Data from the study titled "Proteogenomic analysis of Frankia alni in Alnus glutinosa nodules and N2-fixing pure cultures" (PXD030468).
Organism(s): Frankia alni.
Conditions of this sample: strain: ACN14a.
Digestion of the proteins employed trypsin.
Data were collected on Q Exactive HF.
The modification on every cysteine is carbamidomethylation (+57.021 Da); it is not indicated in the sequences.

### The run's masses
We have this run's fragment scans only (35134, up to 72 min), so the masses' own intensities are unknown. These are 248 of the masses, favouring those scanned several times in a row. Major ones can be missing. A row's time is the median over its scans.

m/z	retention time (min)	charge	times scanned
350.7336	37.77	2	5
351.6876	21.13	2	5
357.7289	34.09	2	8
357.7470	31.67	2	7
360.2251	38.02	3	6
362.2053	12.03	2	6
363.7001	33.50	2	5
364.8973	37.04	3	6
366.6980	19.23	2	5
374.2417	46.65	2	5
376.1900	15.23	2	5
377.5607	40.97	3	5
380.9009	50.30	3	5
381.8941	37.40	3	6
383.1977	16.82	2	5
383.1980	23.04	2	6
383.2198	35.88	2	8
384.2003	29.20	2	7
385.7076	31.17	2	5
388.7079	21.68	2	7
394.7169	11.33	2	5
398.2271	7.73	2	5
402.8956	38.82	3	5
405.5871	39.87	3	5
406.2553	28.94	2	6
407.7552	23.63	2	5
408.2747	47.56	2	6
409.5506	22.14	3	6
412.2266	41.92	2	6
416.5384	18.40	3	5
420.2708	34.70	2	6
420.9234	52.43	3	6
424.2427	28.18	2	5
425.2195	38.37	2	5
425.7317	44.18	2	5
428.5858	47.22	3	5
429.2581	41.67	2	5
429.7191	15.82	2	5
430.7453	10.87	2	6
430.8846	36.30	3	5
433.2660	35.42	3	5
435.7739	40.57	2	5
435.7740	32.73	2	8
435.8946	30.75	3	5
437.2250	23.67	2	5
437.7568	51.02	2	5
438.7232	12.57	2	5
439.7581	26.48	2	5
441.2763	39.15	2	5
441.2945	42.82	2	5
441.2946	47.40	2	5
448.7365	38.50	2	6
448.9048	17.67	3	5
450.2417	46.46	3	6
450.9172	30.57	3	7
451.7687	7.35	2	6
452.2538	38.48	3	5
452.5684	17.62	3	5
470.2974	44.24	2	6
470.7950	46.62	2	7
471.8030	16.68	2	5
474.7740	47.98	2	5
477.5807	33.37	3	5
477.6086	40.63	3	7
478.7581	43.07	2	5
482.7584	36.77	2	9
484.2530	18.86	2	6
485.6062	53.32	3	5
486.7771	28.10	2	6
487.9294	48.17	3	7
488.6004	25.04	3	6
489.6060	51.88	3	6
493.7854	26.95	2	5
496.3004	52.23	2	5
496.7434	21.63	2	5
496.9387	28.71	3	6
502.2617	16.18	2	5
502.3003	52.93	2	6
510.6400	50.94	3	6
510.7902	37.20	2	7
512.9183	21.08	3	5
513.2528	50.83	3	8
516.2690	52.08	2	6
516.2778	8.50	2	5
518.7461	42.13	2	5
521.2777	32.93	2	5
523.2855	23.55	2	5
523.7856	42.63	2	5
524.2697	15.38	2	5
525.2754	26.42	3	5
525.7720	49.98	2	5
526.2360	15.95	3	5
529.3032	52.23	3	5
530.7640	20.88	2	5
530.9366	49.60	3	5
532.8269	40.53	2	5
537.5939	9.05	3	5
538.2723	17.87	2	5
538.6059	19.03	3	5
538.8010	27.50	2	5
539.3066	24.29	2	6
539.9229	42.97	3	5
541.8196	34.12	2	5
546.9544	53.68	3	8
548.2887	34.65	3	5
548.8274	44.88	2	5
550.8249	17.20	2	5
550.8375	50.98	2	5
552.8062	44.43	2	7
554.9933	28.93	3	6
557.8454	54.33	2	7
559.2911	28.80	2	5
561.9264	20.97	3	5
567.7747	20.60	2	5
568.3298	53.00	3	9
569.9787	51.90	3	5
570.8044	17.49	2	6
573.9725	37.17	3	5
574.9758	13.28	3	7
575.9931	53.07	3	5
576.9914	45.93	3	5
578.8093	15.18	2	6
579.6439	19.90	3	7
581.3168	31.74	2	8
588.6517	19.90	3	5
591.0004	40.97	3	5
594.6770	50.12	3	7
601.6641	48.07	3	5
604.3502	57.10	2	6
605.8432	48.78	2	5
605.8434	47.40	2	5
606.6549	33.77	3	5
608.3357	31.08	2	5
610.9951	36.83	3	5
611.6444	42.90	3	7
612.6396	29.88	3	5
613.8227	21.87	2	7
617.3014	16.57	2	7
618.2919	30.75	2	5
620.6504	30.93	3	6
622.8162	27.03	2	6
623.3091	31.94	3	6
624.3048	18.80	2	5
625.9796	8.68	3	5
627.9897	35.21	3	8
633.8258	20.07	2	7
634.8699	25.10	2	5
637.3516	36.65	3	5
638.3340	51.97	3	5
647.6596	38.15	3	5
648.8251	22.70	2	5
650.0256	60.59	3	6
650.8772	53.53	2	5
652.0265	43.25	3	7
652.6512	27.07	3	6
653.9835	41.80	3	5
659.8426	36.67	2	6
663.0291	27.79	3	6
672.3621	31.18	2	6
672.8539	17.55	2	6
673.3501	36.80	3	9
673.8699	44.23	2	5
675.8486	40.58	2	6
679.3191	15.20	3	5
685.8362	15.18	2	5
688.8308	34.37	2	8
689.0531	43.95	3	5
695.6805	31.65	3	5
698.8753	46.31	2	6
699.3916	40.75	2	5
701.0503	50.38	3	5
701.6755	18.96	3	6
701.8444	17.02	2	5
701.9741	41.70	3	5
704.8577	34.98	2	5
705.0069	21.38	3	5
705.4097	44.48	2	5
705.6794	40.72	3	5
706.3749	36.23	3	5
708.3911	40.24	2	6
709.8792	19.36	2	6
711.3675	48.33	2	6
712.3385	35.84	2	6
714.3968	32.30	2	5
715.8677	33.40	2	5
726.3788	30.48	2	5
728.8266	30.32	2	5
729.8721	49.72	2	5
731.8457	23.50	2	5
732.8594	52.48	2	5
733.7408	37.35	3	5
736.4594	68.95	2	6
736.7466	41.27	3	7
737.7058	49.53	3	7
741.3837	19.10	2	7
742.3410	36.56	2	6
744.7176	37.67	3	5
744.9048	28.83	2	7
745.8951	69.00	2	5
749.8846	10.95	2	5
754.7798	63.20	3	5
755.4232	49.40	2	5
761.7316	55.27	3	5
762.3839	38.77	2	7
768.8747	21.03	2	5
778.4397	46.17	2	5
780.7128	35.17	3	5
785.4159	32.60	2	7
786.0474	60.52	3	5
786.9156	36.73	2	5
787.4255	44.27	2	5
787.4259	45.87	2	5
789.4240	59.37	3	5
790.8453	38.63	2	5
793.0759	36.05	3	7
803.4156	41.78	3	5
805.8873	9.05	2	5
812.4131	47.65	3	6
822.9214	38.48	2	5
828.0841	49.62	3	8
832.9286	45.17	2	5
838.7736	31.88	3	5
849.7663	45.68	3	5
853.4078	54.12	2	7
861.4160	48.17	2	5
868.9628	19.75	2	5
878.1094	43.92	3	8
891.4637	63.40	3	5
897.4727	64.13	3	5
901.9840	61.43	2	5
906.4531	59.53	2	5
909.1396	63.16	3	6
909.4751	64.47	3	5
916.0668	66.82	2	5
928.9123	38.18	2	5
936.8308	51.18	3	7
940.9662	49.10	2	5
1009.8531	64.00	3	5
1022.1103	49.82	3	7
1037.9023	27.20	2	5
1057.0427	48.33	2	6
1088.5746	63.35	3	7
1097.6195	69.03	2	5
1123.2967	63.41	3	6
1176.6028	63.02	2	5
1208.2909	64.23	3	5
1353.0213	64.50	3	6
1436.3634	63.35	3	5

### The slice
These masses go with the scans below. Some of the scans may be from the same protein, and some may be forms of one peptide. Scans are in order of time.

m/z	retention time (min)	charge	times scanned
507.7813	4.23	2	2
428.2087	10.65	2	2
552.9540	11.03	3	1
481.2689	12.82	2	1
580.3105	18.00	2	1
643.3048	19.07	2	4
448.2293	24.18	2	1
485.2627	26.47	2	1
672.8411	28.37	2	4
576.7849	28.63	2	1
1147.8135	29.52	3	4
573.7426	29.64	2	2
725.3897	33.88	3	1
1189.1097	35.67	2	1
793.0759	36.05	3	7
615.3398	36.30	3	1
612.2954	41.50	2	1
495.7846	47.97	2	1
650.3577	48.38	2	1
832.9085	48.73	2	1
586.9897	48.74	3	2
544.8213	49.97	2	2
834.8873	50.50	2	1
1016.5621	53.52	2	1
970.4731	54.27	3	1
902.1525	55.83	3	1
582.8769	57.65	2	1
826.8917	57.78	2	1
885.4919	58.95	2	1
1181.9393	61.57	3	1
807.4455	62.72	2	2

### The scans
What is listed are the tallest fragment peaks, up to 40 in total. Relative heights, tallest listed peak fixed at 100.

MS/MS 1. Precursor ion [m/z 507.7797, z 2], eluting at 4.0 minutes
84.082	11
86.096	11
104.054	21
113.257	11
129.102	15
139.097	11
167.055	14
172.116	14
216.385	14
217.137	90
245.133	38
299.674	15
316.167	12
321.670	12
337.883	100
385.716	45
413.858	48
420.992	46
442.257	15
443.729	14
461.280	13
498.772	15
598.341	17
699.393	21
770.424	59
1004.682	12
Assignments: y4 461.280, y5 598.341, y5²⁺ 299.674, y6 699.393, y7 770.424, y7²⁺ 385.716, y8²⁺ 442.257, b2 245.133, b3 316.167, y1-H2O 129.102, a2 217.137, precursor-H2O²⁺ 498.772, L/I immonium 86.096, M immonium 104.054
Ranked matches:
  MLATHTGRK, 0.99
Protein: ATP-dependent Clp protease proteolytic subunit (clpP, Q0RPH2)

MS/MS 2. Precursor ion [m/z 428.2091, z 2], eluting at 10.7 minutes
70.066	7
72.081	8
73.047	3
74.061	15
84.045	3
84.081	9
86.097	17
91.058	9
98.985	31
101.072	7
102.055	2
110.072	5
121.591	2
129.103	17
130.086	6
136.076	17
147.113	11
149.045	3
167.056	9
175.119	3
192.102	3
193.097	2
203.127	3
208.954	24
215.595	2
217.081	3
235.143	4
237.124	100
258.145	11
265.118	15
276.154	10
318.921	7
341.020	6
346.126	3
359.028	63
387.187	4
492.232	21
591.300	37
Assignments: none made
Ranked matches: unidentified

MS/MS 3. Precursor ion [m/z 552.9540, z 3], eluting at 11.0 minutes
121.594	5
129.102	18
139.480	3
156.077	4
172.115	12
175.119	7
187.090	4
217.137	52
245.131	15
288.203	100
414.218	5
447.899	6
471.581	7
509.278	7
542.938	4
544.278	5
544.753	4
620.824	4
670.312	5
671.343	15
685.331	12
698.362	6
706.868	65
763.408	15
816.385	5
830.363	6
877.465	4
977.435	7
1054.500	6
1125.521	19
Relative to scan 1, this peptide measures about 642.30 Da heavier. Shared peaks include that scan's b2. Shifted by that mass, divided by the ion's charge: that scan's y5²⁺ to 620.824 (y10²⁺ here), y7²⁺ to 706.868 (y12²⁺ here), y8²⁺ to 763.408 (y13²⁺ here).
Assignments: y1 175.119, y2 288.203, y10²⁺ 620.824, y11²⁺ 671.343, y11³⁺ 447.899, y12²⁺ 706.868, y12³⁺ 471.581, y13²⁺ 763.408, y13³⁺ 509.278, b2 245.131, b12²⁺ 685.331, a2 217.137
Ranked matches:
  MLATHTGRKEEDIR, 0.90
Protein: ATP-dependent Clp protease proteolytic subunit (clpP, Q0RPH2)

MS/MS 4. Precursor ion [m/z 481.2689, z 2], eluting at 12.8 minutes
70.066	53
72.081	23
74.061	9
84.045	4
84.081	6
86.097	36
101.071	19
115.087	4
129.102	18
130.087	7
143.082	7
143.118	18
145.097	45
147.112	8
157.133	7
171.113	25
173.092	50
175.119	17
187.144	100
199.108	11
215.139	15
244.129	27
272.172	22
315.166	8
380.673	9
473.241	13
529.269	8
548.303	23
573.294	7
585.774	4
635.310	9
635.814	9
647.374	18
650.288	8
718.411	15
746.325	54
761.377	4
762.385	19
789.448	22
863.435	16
Assignments: y1 147.112, y6 548.303, y7 647.374, y8 718.411, y9 789.448, b2 173.092, b3 244.129, b4 315.166, y1-H2O 129.102, y1-NH3 130.087, a1 74.061, a2 145.097, V immonium 72.081, K-NH3 immonium 84.081
Ranked matches:
  TAAAVGSSAVK, 0.99
Protein: Polysaccharide chain length determinant N-terminal domain-containing protein (FRAAL6249, Q0RCF3)

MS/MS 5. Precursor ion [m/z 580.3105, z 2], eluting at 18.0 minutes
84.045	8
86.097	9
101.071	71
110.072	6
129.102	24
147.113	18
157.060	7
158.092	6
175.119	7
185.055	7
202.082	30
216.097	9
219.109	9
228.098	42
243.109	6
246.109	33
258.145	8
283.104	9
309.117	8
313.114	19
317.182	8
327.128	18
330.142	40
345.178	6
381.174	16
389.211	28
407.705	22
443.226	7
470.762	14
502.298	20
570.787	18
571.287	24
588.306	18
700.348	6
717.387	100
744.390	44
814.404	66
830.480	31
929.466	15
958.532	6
Assignments: y1 147.113, y3 389.211, y4 502.298, y6 717.387, y7 830.480, y8 958.532, b2 202.082, b3 330.142, b4 443.226, y1-H2O 129.102, y2-NH3 258.145, y8-H2O²⁺ 470.762, b2-NH3 185.055, b3-NH3 313.114, Q-NH3 immonium 84.045, L/I immonium 86.097, Q immonium 101.071
Ranked matches:
  SNQISQLNQK, 0.90
Protein: Polysaccharide chain length determinant N-terminal domain-containing protein (FRAAL6249, Q0RCF3)

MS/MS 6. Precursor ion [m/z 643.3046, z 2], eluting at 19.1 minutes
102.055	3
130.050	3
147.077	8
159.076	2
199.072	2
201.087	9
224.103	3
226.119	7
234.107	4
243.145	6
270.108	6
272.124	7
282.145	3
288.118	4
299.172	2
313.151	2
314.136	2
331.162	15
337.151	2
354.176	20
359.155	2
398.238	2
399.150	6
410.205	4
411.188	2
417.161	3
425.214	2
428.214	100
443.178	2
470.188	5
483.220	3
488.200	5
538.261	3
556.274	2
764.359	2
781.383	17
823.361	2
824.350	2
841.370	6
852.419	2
Assignments: none made
Ranked matches: unidentified

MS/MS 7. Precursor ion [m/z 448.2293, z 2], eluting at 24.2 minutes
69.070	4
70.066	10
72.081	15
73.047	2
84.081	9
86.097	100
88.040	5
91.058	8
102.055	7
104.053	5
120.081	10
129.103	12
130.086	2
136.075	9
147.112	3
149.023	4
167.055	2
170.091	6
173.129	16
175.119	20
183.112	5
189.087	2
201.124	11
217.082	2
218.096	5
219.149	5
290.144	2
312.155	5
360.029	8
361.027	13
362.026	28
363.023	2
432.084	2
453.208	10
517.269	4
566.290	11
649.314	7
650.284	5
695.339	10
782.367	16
Assignments: y1 175.119, y2 290.144, y3 453.208, y4 566.290, y5 695.339, y6 782.367, b2 201.124, b2-H2O 183.112, b3-H2O 312.155, a2 173.129, internal-SE-CO 189.087, internal-SE 217.082, L/I immonium 86.097, D immonium 88.040, E immonium 102.055, Y immonium 136.075
Ranked matches:
  ISEIYDR, 0.99
Protein: Proteasome subunit alpha (prcA, Q0RLT6)

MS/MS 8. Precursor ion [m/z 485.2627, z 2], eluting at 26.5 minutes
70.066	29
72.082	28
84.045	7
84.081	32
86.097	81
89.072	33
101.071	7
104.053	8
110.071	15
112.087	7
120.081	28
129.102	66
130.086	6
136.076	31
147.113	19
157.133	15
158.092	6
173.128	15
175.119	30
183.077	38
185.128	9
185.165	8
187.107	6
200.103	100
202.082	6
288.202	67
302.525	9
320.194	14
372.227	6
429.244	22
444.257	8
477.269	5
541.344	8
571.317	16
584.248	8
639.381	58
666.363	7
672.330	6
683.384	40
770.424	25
Assignments: y1 147.113, y4 372.227, y5 429.244, y7 639.381, y7²⁺ 320.194, y8 770.424, b2 200.103, y1-H2O 129.102, y1-NH3 130.086, y2-NH3 187.107, b2-NH3 183.077, P immonium 70.066, Q-NH3 immonium 84.045, K-NH3 immonium 84.081, L/I immonium 86.097, Q immonium 101.071, M immonium 104.053
Ranked matches:
  AQMPLGPAGK, 0.99
Protein: Acyl-CoA synthetase (Long-chain-fatty-acid--CoA ligase) (FRAAL3400, Q0RKB4)

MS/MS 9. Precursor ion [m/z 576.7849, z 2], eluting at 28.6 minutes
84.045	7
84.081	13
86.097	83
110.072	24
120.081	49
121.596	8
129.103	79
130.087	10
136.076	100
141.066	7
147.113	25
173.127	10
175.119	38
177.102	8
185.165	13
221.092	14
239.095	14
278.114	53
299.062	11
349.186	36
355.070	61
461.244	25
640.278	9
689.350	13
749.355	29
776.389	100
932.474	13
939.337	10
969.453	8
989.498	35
Assignments: y1 175.119, y4 461.244, y6 689.350, y7 776.389, y9 932.474, y10 989.498, b2 221.092, b3 278.114, Q-NH3 immonium 84.045, L/I immonium 86.097, Y immonium 136.076
Ranked matches:
  YGGVSLDQASR, 0.99
Protein: Transcriptional regulatory protein (FRAAL1850, Q0RPN0)

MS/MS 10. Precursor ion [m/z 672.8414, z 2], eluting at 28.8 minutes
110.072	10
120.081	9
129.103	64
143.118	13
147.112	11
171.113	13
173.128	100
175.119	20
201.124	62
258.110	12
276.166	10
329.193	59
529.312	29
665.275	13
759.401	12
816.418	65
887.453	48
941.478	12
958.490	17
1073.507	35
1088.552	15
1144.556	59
Assignments: y1 175.119, y3 329.193, y5 529.312, y7 759.401, y8 816.418, y9 887.453, y10 958.490, y11 1073.507, y12 1144.556, b2 201.124, y10-NH3 941.478, a2 173.128, internal-VA-CO 143.118, internal-VA 171.113, internal-ADA 258.110
Ranked matches:
  TVADAAGTESLPGR, 0.99
Protein: Neutral metalloproteinase (FRAAL4610, Q0RGY3)

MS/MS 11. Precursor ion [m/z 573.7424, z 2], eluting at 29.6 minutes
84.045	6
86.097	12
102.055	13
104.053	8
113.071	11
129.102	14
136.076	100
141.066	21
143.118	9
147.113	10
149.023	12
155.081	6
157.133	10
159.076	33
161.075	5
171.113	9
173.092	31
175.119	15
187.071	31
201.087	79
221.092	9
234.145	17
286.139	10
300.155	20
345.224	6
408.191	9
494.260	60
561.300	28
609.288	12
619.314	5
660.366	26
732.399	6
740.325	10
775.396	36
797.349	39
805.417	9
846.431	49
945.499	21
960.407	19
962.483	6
Assignments: y1 147.113, y2 234.145, y4 494.260, y5 609.288, y6 740.325, y7 797.349, y8 960.407, b2 187.071, y1-H2O 129.102, a2 159.076, internal-YG 221.092, E-H2O immonium 84.045, E immonium 102.055, M immonium 104.053, Y immonium 136.076
Ranked matches:
  GEYGMDPYSK, 0.99
Protein: ATP-dependent Clp protease proteolytic subunit (clpP, Q0RPH2)

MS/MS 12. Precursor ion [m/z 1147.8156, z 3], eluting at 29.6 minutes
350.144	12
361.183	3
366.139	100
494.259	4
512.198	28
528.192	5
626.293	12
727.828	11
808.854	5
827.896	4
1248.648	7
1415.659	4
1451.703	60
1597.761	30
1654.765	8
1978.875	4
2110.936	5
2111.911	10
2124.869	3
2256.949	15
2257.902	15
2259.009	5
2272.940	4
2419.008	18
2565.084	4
Assignments: none made
Ranked matches: none found

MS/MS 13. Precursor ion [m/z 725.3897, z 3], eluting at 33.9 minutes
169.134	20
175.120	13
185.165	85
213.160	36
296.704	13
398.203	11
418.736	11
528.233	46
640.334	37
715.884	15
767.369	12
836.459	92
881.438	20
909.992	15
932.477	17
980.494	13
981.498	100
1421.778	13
Assignments: none made
Ranked matches: unidentified

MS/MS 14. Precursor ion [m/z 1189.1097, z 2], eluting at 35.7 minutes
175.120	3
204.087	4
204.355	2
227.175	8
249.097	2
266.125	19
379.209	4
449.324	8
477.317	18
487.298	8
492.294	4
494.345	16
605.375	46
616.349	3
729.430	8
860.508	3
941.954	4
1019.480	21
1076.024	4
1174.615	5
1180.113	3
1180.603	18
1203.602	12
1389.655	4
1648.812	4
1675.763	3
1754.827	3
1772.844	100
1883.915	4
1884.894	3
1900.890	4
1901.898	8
Assignments: y1 175.120, y4 487.298, y5 616.349, y6 729.430, y11 1203.602, y13 1389.655, y16 1675.763, y17 1772.844, y18 1900.890, y19²⁺ 1019.480, y20²⁺ 1076.024, b2 227.175, b4 477.317, b5 605.375, b8 860.508, b11 1174.615, b16 1648.812, y17-H2O 1754.827, y18-H2O²⁺ 941.954, a4 449.324, precursor-H2O²⁺ 1180.113, precursor-NH3²⁺ 1180.603, internal-HQ 266.125, internal-IHQ 379.209, internal-LIHQ 492.294, y18+i 1901.898
Ranked matches:
  ILIHQPSAQGEGQSSDIEIQAR, 0.75
  ILIHQPSAQGEGQSSDLEIQAR, 0.25
The I/L forms fit the peaks equally well.
Protein: ATP-dependent Clp protease proteolytic subunit (clpP, Q0RPH2)

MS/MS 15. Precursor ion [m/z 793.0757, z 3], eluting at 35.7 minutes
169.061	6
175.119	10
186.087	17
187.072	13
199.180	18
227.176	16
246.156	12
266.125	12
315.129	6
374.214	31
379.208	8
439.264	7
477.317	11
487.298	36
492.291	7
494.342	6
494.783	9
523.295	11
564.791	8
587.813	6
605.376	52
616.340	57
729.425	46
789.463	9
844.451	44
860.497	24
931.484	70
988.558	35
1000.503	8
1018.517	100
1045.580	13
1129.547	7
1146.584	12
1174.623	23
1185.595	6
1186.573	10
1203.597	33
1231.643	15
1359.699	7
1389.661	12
Assignments: y1 175.119, y2 246.156, y3 374.214, y4 487.298, y5 616.340, y6 729.425, y7 844.451, y8 931.484, y9 1018.517, y10 1146.584, y11 1203.597, y13 1389.661, b2 227.176, b4 477.317, b5 605.376, b7 789.463, b8 860.497, b9 988.558, b9²⁺ 494.783, b10 1045.580, b10²⁺ 523.295, b11 1174.623, b11²⁺ 587.813, b12 1231.643, b13 1359.699, y9-H2O 1000.503, y10-NH3 1129.547, y10-H2O²⁺ 564.791, y11-H2O 1185.595, y11-NH3 1186.573, a2 199.180, internal-GE-H2O 169.061, internal-QG 186.087, internal-GE 187.072, internal-HQ 266.125, internal-QGE 315.129, internal-IHQ 379.208, internal-LIHQ 492.291
Ranked matches:
  ILIHQPSAQGEGQSSDIEIQAR, 0.75
  ILIHQPSAQGEGQSSDLEIQAR, 0.25
The I/L forms fit the peaks equally well.
Protein: ATP-dependent Clp protease proteolytic subunit (clpP, Q0RPH2)

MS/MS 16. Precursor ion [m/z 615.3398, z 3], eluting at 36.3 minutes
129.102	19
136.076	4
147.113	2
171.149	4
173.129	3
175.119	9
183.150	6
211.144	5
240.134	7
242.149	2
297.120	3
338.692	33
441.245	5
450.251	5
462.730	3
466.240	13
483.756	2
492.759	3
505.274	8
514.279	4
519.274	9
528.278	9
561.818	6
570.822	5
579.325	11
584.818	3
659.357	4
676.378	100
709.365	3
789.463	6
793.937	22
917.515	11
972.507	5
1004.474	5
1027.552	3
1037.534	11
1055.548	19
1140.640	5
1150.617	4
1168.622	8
Assignments: none made
Ranked matches: no peptide assigned

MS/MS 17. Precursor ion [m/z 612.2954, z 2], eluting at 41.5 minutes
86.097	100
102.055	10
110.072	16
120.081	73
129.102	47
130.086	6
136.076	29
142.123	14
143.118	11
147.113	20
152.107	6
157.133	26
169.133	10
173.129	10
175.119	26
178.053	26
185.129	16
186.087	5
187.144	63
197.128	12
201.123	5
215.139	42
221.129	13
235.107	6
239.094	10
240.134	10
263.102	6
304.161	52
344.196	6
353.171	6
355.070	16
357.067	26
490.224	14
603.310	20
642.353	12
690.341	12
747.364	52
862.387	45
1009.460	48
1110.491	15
Assignments: y1 175.119, y2 304.161, y4 490.224, y5 603.310, y6 690.341, y7 747.364, y8 862.387, y9 1009.460, b2 215.139, b2-H2O 197.128, b3-H2O 344.196, a2 187.144, internal-IA-CO 157.133, internal-SI-CO 173.129, internal-IA 185.129, internal-SI 201.123, internal-FD-CO 235.107, internal-FD 263.102, L/I immonium 86.097, E immonium 102.055, F immonium 120.081
Ranked matches:
  LTFDGSIADER, 0.90
Protein: Proteasome subunit alpha (prcA, Q0RLT6)

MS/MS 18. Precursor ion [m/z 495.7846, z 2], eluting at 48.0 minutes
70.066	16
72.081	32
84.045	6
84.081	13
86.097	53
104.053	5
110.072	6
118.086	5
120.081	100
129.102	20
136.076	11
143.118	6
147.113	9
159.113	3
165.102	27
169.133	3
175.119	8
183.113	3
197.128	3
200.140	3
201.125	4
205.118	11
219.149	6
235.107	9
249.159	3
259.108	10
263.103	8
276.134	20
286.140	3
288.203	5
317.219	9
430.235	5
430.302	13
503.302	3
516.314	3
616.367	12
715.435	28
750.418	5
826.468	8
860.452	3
Assignments: y1 147.113, y3 317.219, y4 430.302, y6 616.367, y7 715.435, b2 276.134, y1-H2O 129.102, y8-NH3 826.468, b2-NH3 259.108, internal-VAD 286.140, V immonium 72.081, Q-NH3 immonium 84.045, K-NH3 immonium 84.081, L/I immonium 86.097, F immonium 120.081
Ranked matches:
  FQVADIGLK, 0.98
Protein: assimilatory sulfite reductase (ferredoxin) (FRAAL1017, Q0RRY3)

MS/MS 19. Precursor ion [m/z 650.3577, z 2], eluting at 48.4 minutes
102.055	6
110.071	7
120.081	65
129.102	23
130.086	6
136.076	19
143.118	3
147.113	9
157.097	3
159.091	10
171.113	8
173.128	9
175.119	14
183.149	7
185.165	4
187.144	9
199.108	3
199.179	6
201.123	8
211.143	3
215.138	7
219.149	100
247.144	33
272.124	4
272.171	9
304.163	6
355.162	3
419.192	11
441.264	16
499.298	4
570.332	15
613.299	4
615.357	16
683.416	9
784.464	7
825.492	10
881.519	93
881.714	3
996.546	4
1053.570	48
Assignments: y1 175.119, y2 272.171, y4 499.298, y5 570.332, y6 683.416, y7 784.464, y8 881.519, y8²⁺ 441.264, y9 996.546, y10 1053.570, b2 247.144, b3 304.163, b4 419.192, a2 219.149, internal-VG-CO 129.102, internal-VG 157.097, internal-PT-CO 171.113, internal-LP-CO 183.149, internal-TL-CO 187.144, internal-PT 199.108, internal-LP 211.143, internal-TL 215.138, internal-VGD 272.124, F immonium 120.081
Ranked matches:
  FVGDPTLANLPR, 0.99
Protein: assimilatory sulfite reductase (ferredoxin) (FRAAL1017, Q0RRY3)

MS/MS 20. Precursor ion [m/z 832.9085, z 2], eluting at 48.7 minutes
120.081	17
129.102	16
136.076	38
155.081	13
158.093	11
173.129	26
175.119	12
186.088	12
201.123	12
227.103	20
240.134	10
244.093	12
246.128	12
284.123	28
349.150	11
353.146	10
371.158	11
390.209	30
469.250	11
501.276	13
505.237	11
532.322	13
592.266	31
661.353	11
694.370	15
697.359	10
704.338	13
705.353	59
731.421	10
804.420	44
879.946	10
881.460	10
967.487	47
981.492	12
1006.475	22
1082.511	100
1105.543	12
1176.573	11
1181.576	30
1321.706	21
Assignments: y1 175.119, y4 390.209, y5 505.237, y6 592.266, y7 705.353, y8 804.420, y9 967.487, y10 1082.511, y11 1181.576, y13²⁺ 704.338, b2 201.123, y1-NH3 158.093, b3-H2O 240.134, a2 173.129, internal-GP 155.081, internal-PE 227.103, internal-GPE 284.123, internal-SGPE 371.158, Y immonium 136.076
Ranked matches:
  LSGPEVDYVLSDSGAR, 0.99
Protein: Acyl-CoA synthetase (Long-chain-fatty-acid--CoA ligase) (FRAAL3400, Q0RKB4)
Probably co-isolated: GISACAVCDGAAPIFR, 2+, precursor 832.90. Ions: y4 532.322, y7 731.421, y9 1006.475, y10 1105.543, y11 1176.573

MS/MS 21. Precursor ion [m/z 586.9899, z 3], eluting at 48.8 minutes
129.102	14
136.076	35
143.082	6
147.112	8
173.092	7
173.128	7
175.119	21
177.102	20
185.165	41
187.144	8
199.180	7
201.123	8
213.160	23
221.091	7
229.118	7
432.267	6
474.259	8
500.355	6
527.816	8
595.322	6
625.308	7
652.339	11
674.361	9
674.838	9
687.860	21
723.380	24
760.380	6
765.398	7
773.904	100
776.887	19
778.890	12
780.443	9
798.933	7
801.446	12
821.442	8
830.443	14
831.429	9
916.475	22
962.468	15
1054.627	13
Assignments: y1 175.119, y3 432.267, y8²⁺ 474.259, y10²⁺ 595.322, y11²⁺ 652.339, y12²⁺ 687.860, y13²⁺ 723.380, y14²⁺ 773.904, y15²⁺ 830.443, b2 213.160, y14-NH3²⁺ 765.398, y15-H2O²⁺ 821.442, a2 185.165, internal-AA 143.082, internal-TA 173.092, internal-EV-CO 201.123, internal-EV 229.118
Ranked matches:
  VLTAANLEVGMLDRTR, 0.99
Protein: Proteasome subunit alpha (prcA, Q0RLT6)

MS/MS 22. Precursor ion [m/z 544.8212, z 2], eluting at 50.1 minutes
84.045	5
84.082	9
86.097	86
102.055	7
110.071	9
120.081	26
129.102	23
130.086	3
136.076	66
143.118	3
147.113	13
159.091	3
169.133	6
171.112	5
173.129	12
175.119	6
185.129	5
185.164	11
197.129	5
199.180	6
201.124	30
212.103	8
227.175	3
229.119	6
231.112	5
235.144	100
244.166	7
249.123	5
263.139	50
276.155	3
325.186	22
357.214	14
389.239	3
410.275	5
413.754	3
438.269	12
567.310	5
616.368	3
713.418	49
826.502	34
Assignments: y1 147.113, y2 276.155, y3 389.239, y5 616.368, y6 713.418, y6²⁺ 357.214, y7 826.502, y7²⁺ 413.754, b2 263.139, y1-H2O 129.102, y1-NH3 130.086, a2 235.144, internal-II-CO 199.180, internal-PN 212.103, internal-II 227.175, internal-LPN 325.186, internal-LPNI 438.269, internal-PNIIE 567.310, E-H2O immonium 84.045, K-NH3 immonium 84.082, L/I immonium 86.097, E immonium 102.055, Y immonium 136.076
Ranked matches:
  YVLPNIIEK, 0.99
Protein: ATP-dependent Clp protease proteolytic subunit (clpP, Q0RPH2)

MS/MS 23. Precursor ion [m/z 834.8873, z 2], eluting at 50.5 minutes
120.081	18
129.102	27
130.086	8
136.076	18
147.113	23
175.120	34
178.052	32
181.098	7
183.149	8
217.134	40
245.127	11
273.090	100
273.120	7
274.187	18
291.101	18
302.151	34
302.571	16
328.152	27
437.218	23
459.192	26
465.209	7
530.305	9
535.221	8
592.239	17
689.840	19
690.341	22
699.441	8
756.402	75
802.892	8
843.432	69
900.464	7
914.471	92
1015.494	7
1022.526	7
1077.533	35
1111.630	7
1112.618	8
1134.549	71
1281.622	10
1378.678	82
Assignments: y1 175.120, y2 274.187, y4 530.305, y6 756.402, y7 843.432, y8 914.471, y9 1077.533, y10 1134.549, y11 1281.622, y12 1378.678, y12²⁺ 689.840, b2 291.101, b4 535.221, b5 592.239, b2-H2O 273.090, precursor-CH4SO²⁺ 802.892, internal-PF-CO 217.134, internal-PF 245.127, internal-PFG 302.151, F immonium 120.081, Y immonium 136.076, y12²⁺+i 690.341
Ranked matches:
  (ac)-TM(ox)PFGYASPEQQVR, 0.99
Protein: Proteasome subunit alpha (prcA, Q0RLT6)

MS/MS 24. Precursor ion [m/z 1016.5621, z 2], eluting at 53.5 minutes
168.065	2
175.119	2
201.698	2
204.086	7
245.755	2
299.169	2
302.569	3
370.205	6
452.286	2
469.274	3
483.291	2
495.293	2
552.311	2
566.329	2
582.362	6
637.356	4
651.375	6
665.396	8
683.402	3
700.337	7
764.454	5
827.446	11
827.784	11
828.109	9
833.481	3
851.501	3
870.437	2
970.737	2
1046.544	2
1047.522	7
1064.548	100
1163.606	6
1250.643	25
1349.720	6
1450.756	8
Assignments: y1 175.119, y6 700.337, y8 870.437, y10 1064.548, y11 1163.606, y12 1250.643, y13 1349.720, y14 1450.756, b5 469.274, b6 582.362, b7 683.402, y10-H2O 1046.544, y10-NH3 1047.522, b7-H2O 665.396, b8-H2O 764.454, b9-H2O 851.501, internal-AVQ 299.169, internal-AVQA 370.205
Ranked matches:
  VAVQALTVSVPPGLPQNGER, 0.90
Protein: Proteasome subunit alpha (prcA, Q0RLT6)

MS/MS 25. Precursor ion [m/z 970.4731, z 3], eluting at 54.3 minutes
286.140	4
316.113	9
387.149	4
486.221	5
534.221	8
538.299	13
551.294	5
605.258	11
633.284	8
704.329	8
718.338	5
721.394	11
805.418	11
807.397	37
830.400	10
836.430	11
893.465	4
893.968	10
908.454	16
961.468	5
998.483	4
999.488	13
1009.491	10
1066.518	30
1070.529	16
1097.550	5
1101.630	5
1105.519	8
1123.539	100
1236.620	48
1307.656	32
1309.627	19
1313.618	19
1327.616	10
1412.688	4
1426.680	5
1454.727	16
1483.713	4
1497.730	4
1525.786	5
Assignments: y5 551.294, y7 721.394, y8 836.430, y9 999.488, y10 1070.529, y12 1313.618, y13 1412.688, y14 1483.713, b7 830.400, b9 998.483, b10 1097.550, b12 1327.616, b13 1426.680, b14 1497.730, b12-H2O 1309.627
Ranked matches:
  TVRTENEPAVDDVAVNEAYDGLGATFR, 0.90
Protein: Neutral metalloproteinase (FRAAL4610, Q0RGY3)
Probably co-isolated: VADEAFALGGTTPGDSYLR, 2+, precursor 970.47. Ions: b3 286.140, b5 486.221, y4 538.299, b6 633.284, b7 704.329, y7 807.397, y8 908.454, y9 1009.491, y10 1066.518, y11 1123.539, y12 1236.620, y13 1307.656, y14 1454.727

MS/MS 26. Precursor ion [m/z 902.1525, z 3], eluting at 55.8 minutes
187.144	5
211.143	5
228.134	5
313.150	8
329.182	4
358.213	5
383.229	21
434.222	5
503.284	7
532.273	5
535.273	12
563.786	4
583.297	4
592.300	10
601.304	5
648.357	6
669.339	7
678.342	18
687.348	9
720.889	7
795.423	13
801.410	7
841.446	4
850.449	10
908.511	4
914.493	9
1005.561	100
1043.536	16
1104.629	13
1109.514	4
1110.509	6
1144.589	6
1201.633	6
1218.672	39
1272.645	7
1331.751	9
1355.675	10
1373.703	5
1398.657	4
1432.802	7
Assignments: y4 434.222, y5 535.273, y6 648.357, y7 795.423, y8 908.511, y9 1005.561, y9²⁺ 503.284, y10 1104.629, y11 1218.672, y12 1331.751, y13 1432.802, b6 532.273, b9 801.410, b10 914.493, b11 1043.536, b12 1144.589, b13²⁺ 601.304, b14 1272.645, b15 1373.703, b15²⁺ 687.348, b18²⁺ 850.449, y11-NH3 1201.633, b12-H2O²⁺ 563.786, b13-H2O²⁺ 592.300, b15-H2O 1355.675, b15-H2O²⁺ 678.342, b18-H2O²⁺ 841.446, internal-PL 211.143, internal-IN 228.134, internal-TIN 329.182, internal-PLF 358.213, internal-PATL 383.229
Ranked matches:
  STGGTKPATLETGATINVPLFITTGEK, 0.99
Protein: Elongation factor P (efp, Q0RF73)

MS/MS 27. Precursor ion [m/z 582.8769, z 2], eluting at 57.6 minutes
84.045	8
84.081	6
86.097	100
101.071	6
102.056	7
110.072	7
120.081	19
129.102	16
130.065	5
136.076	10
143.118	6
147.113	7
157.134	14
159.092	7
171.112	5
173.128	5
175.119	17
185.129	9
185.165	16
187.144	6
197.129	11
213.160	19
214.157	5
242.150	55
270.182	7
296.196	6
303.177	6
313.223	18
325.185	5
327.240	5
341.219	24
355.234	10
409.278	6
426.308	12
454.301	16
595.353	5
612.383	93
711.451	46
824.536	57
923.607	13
Assignments: y1 175.119, y5 612.383, y6 711.451, y7 824.536, y8 923.607, b3 242.150, b4 341.219, b5 454.301, y5-NH3 595.353, a2 101.071, a3 214.157, a4 313.223, a5 426.308, internal-GL-CO 143.118, internal-GL 171.112, internal-LV-CO 185.165, internal-VP 197.129, internal-LV 213.160, internal-GLV 270.182, internal-PIN 325.185, internal-VLVP 409.278, L/I immonium 86.097
Ranked matches:
  AGLVLVPINIR, 0.99
Protein: Acyl-CoA synthetase (Long-chain-fatty-acid--CoA ligase) (FRAAL3400, Q0RKB4)

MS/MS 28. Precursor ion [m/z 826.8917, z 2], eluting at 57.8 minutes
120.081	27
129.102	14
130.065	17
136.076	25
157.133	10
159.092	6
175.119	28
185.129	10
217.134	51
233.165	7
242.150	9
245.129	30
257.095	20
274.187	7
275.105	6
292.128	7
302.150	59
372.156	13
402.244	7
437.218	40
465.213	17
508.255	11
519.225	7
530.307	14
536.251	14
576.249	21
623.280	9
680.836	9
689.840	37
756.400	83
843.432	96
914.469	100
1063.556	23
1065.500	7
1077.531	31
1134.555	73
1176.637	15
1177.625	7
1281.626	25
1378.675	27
Compared with scan 23, the neutral mass is about 15.99 Da lighter. Recurring here: scan 23's y6, y7, y8, y9, y10, y11, y12 and y12²⁺. Moved by the same mass: scan 23's b2 to 275.105, b4 to 519.225, b5 to 576.249.
Assignments: y1 175.119, y2 274.187, y3 402.244, y4 530.307, y6 756.400, y7 843.432, y8 914.469, y9 1077.531, y10 1134.555, y11 1281.626, y12 1378.675, y12²⁺ 689.840, b2 275.105, b3 372.156, b4 519.225, b5 576.249, y12-H2O²⁺ 680.836, b2-H2O 257.095, internal-PF-CO 217.134, internal-PF 245.129, internal-GYA 292.128, internal-PFG 302.150, internal-PFGY 465.213, internal-PFGYA 536.251, internal-PFGYAS 623.280, F immonium 120.081, Y immonium 136.076
Ranked matches:
  (ac)-TMPFGYASPEQQVR, 0.99
Protein: Proteasome subunit alpha (prcA, Q0RLT6)

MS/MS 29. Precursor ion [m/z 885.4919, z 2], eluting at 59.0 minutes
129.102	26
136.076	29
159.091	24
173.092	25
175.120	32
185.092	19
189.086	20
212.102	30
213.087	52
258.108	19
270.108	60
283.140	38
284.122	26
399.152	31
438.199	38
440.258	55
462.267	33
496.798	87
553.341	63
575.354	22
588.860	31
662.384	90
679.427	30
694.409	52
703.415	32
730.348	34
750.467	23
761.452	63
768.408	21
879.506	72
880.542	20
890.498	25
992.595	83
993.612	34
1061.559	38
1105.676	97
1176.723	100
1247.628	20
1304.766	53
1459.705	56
Assignments: b7 679.427, b8 750.467, b9 879.506, b9²⁺ 440.258, b10 992.595, b10²⁺ 496.798, b11 1105.676, b11²⁺ 553.341, b12 1176.723, b12²⁺ 588.860, b13 1304.766, b14²⁺ 703.415, b14-H2O²⁺ 694.409, internal-TA 173.092, internal-TS 189.086
Ranked matches:
  RIAGPALAELLAQTATSS, 0.90
Protein: Proteasome subunit alpha (prcA, Q0RLT6)

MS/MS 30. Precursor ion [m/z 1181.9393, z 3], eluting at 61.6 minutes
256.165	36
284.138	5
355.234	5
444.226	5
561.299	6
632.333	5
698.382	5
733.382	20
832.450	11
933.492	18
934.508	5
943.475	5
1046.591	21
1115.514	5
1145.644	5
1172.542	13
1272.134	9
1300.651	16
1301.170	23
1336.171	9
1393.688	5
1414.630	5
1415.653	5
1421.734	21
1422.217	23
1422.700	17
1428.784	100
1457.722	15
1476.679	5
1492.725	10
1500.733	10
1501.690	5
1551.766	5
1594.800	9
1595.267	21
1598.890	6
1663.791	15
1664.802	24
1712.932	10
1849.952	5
Assignments: y14 1421.734, y18 1849.952, y32²⁺ 1594.800, b3 256.165, b4 355.234, y7-NH3 733.382
Ranked matches:
  AAIVHTDHVDGPGAPLAALDTVIEIGGDSVGVNYAK as its M+1 isotope, 0.55
  AAIVHTDHVDGPGAPLAALDTVIEIGGDSVGVN(deam)YAK, 0.05
  other, 0.40
Deamidation and a 13C precursor both add about 1 Da.
Protein: Acyl-CoA synthetase (Long-chain-fatty-acid--CoA ligase) (FRAAL3400, Q0RKB4), if the peptide is right

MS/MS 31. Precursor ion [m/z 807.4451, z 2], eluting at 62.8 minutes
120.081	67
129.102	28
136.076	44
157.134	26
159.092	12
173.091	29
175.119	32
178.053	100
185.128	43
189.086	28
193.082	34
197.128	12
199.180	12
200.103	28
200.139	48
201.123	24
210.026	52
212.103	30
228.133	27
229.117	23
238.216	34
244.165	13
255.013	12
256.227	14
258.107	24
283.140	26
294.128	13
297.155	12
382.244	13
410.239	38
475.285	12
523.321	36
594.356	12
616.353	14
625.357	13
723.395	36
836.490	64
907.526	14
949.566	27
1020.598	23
Relative to scan 29, this peptide measures about 156.09 Da lighter. Moved by the same mass: that scan's b7 to 523.321 (b6 here), b9 to 723.395 (b8 here), b10 to 836.490 (b9 here), b11 to 949.566 (b10 here).
Assignments: y2 193.082, y3 294.128, b2 185.128, b5 410.239, b6 523.321, b7 594.356, b8 723.395, b9 836.490, b10 949.566, b11 1020.598, a2 157.134, a5 382.244, internal-AGPA 297.155
Ranked matches:
  IAGPALAELLAQTATSS, 0.90
Protein: Proteasome subunit alpha (prcA, Q0RLT6)

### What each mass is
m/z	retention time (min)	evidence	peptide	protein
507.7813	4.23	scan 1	MLATHTGRK	clpP
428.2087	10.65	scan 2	unassigned	-
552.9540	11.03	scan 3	MLATHTGRKEEDIR	clpP
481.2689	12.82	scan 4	TAAAVGSSAVK	Polysaccharide chain length determinant N-terminal domain-containing protein (Q0RCF3)
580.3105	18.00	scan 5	SNQISQLNQK	Polysaccharide chain length determinant N-terminal domain-containing protein (Q0RCF3)
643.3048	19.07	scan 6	unassigned	-
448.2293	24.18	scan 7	ISEIYDR	prcA
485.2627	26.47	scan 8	AQMPLGPAGK	Acyl-CoA synthetase (Long-chain-fatty-acid--CoA ligase) (Q0RKB4)
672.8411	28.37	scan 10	TVADAAGTESLPGR	Neutral metalloproteinase (Q0RGY3)
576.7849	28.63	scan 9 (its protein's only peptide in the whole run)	YGGVSLDQASR	Transcriptional regulatory protein (Q0RPN0) (rests on one peptide)
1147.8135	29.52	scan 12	unassigned	-
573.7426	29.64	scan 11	GEYGMDPYSK	clpP
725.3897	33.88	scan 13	unassigned	-
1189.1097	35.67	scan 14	ILIHQPSAQGEGQSSDIEIQAR (I or L uncertain)	clpP
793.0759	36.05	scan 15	ILIHQPSAQGEGQSSDIEIQAR (I or L uncertain)	clpP
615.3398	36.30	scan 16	unassigned	-
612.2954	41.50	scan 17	LTFDGSIADER	prcA
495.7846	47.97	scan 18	FQVADIGLK	assimilatory sulfite reductase (ferredoxin) (Q0RRY3)
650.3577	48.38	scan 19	FVGDPTLANLPR	assimilatory sulfite reductase (ferredoxin) (Q0RRY3)
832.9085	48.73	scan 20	LSGPEVDYVLSDSGAR	Acyl-CoA synthetase (Long-chain-fatty-acid--CoA ligase) (Q0RKB4)
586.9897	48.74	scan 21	VLTAANLEVGMLDRTR	prcA
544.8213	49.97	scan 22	YVLPNIIEK	clpP
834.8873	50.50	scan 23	(ac)-TM(ox)PFGYASPEQQVR	prcA
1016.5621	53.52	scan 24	VAVQALTVSVPPGLPQNGER	prcA
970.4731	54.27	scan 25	TVRTENEPAVDDVAVNEAYDGLGATFR	Neutral metalloproteinase (Q0RGY3)
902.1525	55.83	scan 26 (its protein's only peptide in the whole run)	STGGTKPATLETGATINVPLFITTGEK	efp (rests on one peptide)
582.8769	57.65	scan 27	AGLVLVPINIR	Acyl-CoA synthetase (Long-chain-fatty-acid--CoA ligase) (Q0RKB4)
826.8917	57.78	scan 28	(ac)-TMPFGYASPEQQVR	prcA
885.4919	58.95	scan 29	RIAGPALAELLAQTATSS	prcA
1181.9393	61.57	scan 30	AAIVHTDHVDGPGAPLAALDTVIEIGGDSVGVNYAK as its M+1 isotope (uncertain)	Acyl-CoA synthetase (Long-chain-fatty-acid--CoA ligase) (Q0RKB4), if the peptide is right
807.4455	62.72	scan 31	IAGPALAELLAQTATSS	prcA

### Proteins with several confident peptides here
- Scans 1, 3, 11, 14, 15 and 22: 5 peptides of ATP-dependent Clp protease proteolytic subunit (clpP, Q0RPH2). These scans cover residues 26-34, 38-47, 144-165 and 177-190 of its 226 residues.
- Scans 4 and 5: 2 peptides of Polysaccharide chain length determinant N-terminal domain-containing protein (FRAAL6249, Q0RCF3). These scans cover residues 192-201 and 207-217 of its 523 residues.
- Scans 7, 17, 21, 23, 24, 28, 29 and 31: 7 peptides of Proteasome subunit alpha (prcA, Q0RLT6). These scans cover residues 2-15, 54-60, 140-150, 182-217 and 224-241 of its 241 residues.
- Scans 8, 20 and 27: 3 peptides of Acyl-CoA synthetase (Long-chain-fatty-acid--CoA ligase) (FRAAL3400, Q0RKB4). These scans cover residues 78-104 and 493-502 of its 518 residues. Scan 30 may belong here too.
- Scans 10 and 25: 2 peptides of Neutral metalloproteinase (FRAAL4610, Q0RGY3). These scans cover residues 88-128 of its 368 residues.
- Scans 18 and 19: 2 peptides of assimilatory sulfite reductase (ferredoxin) (FRAAL1017, Q0RRY3). These scans cover residues 202-213 and 476-484 of its 599 residues.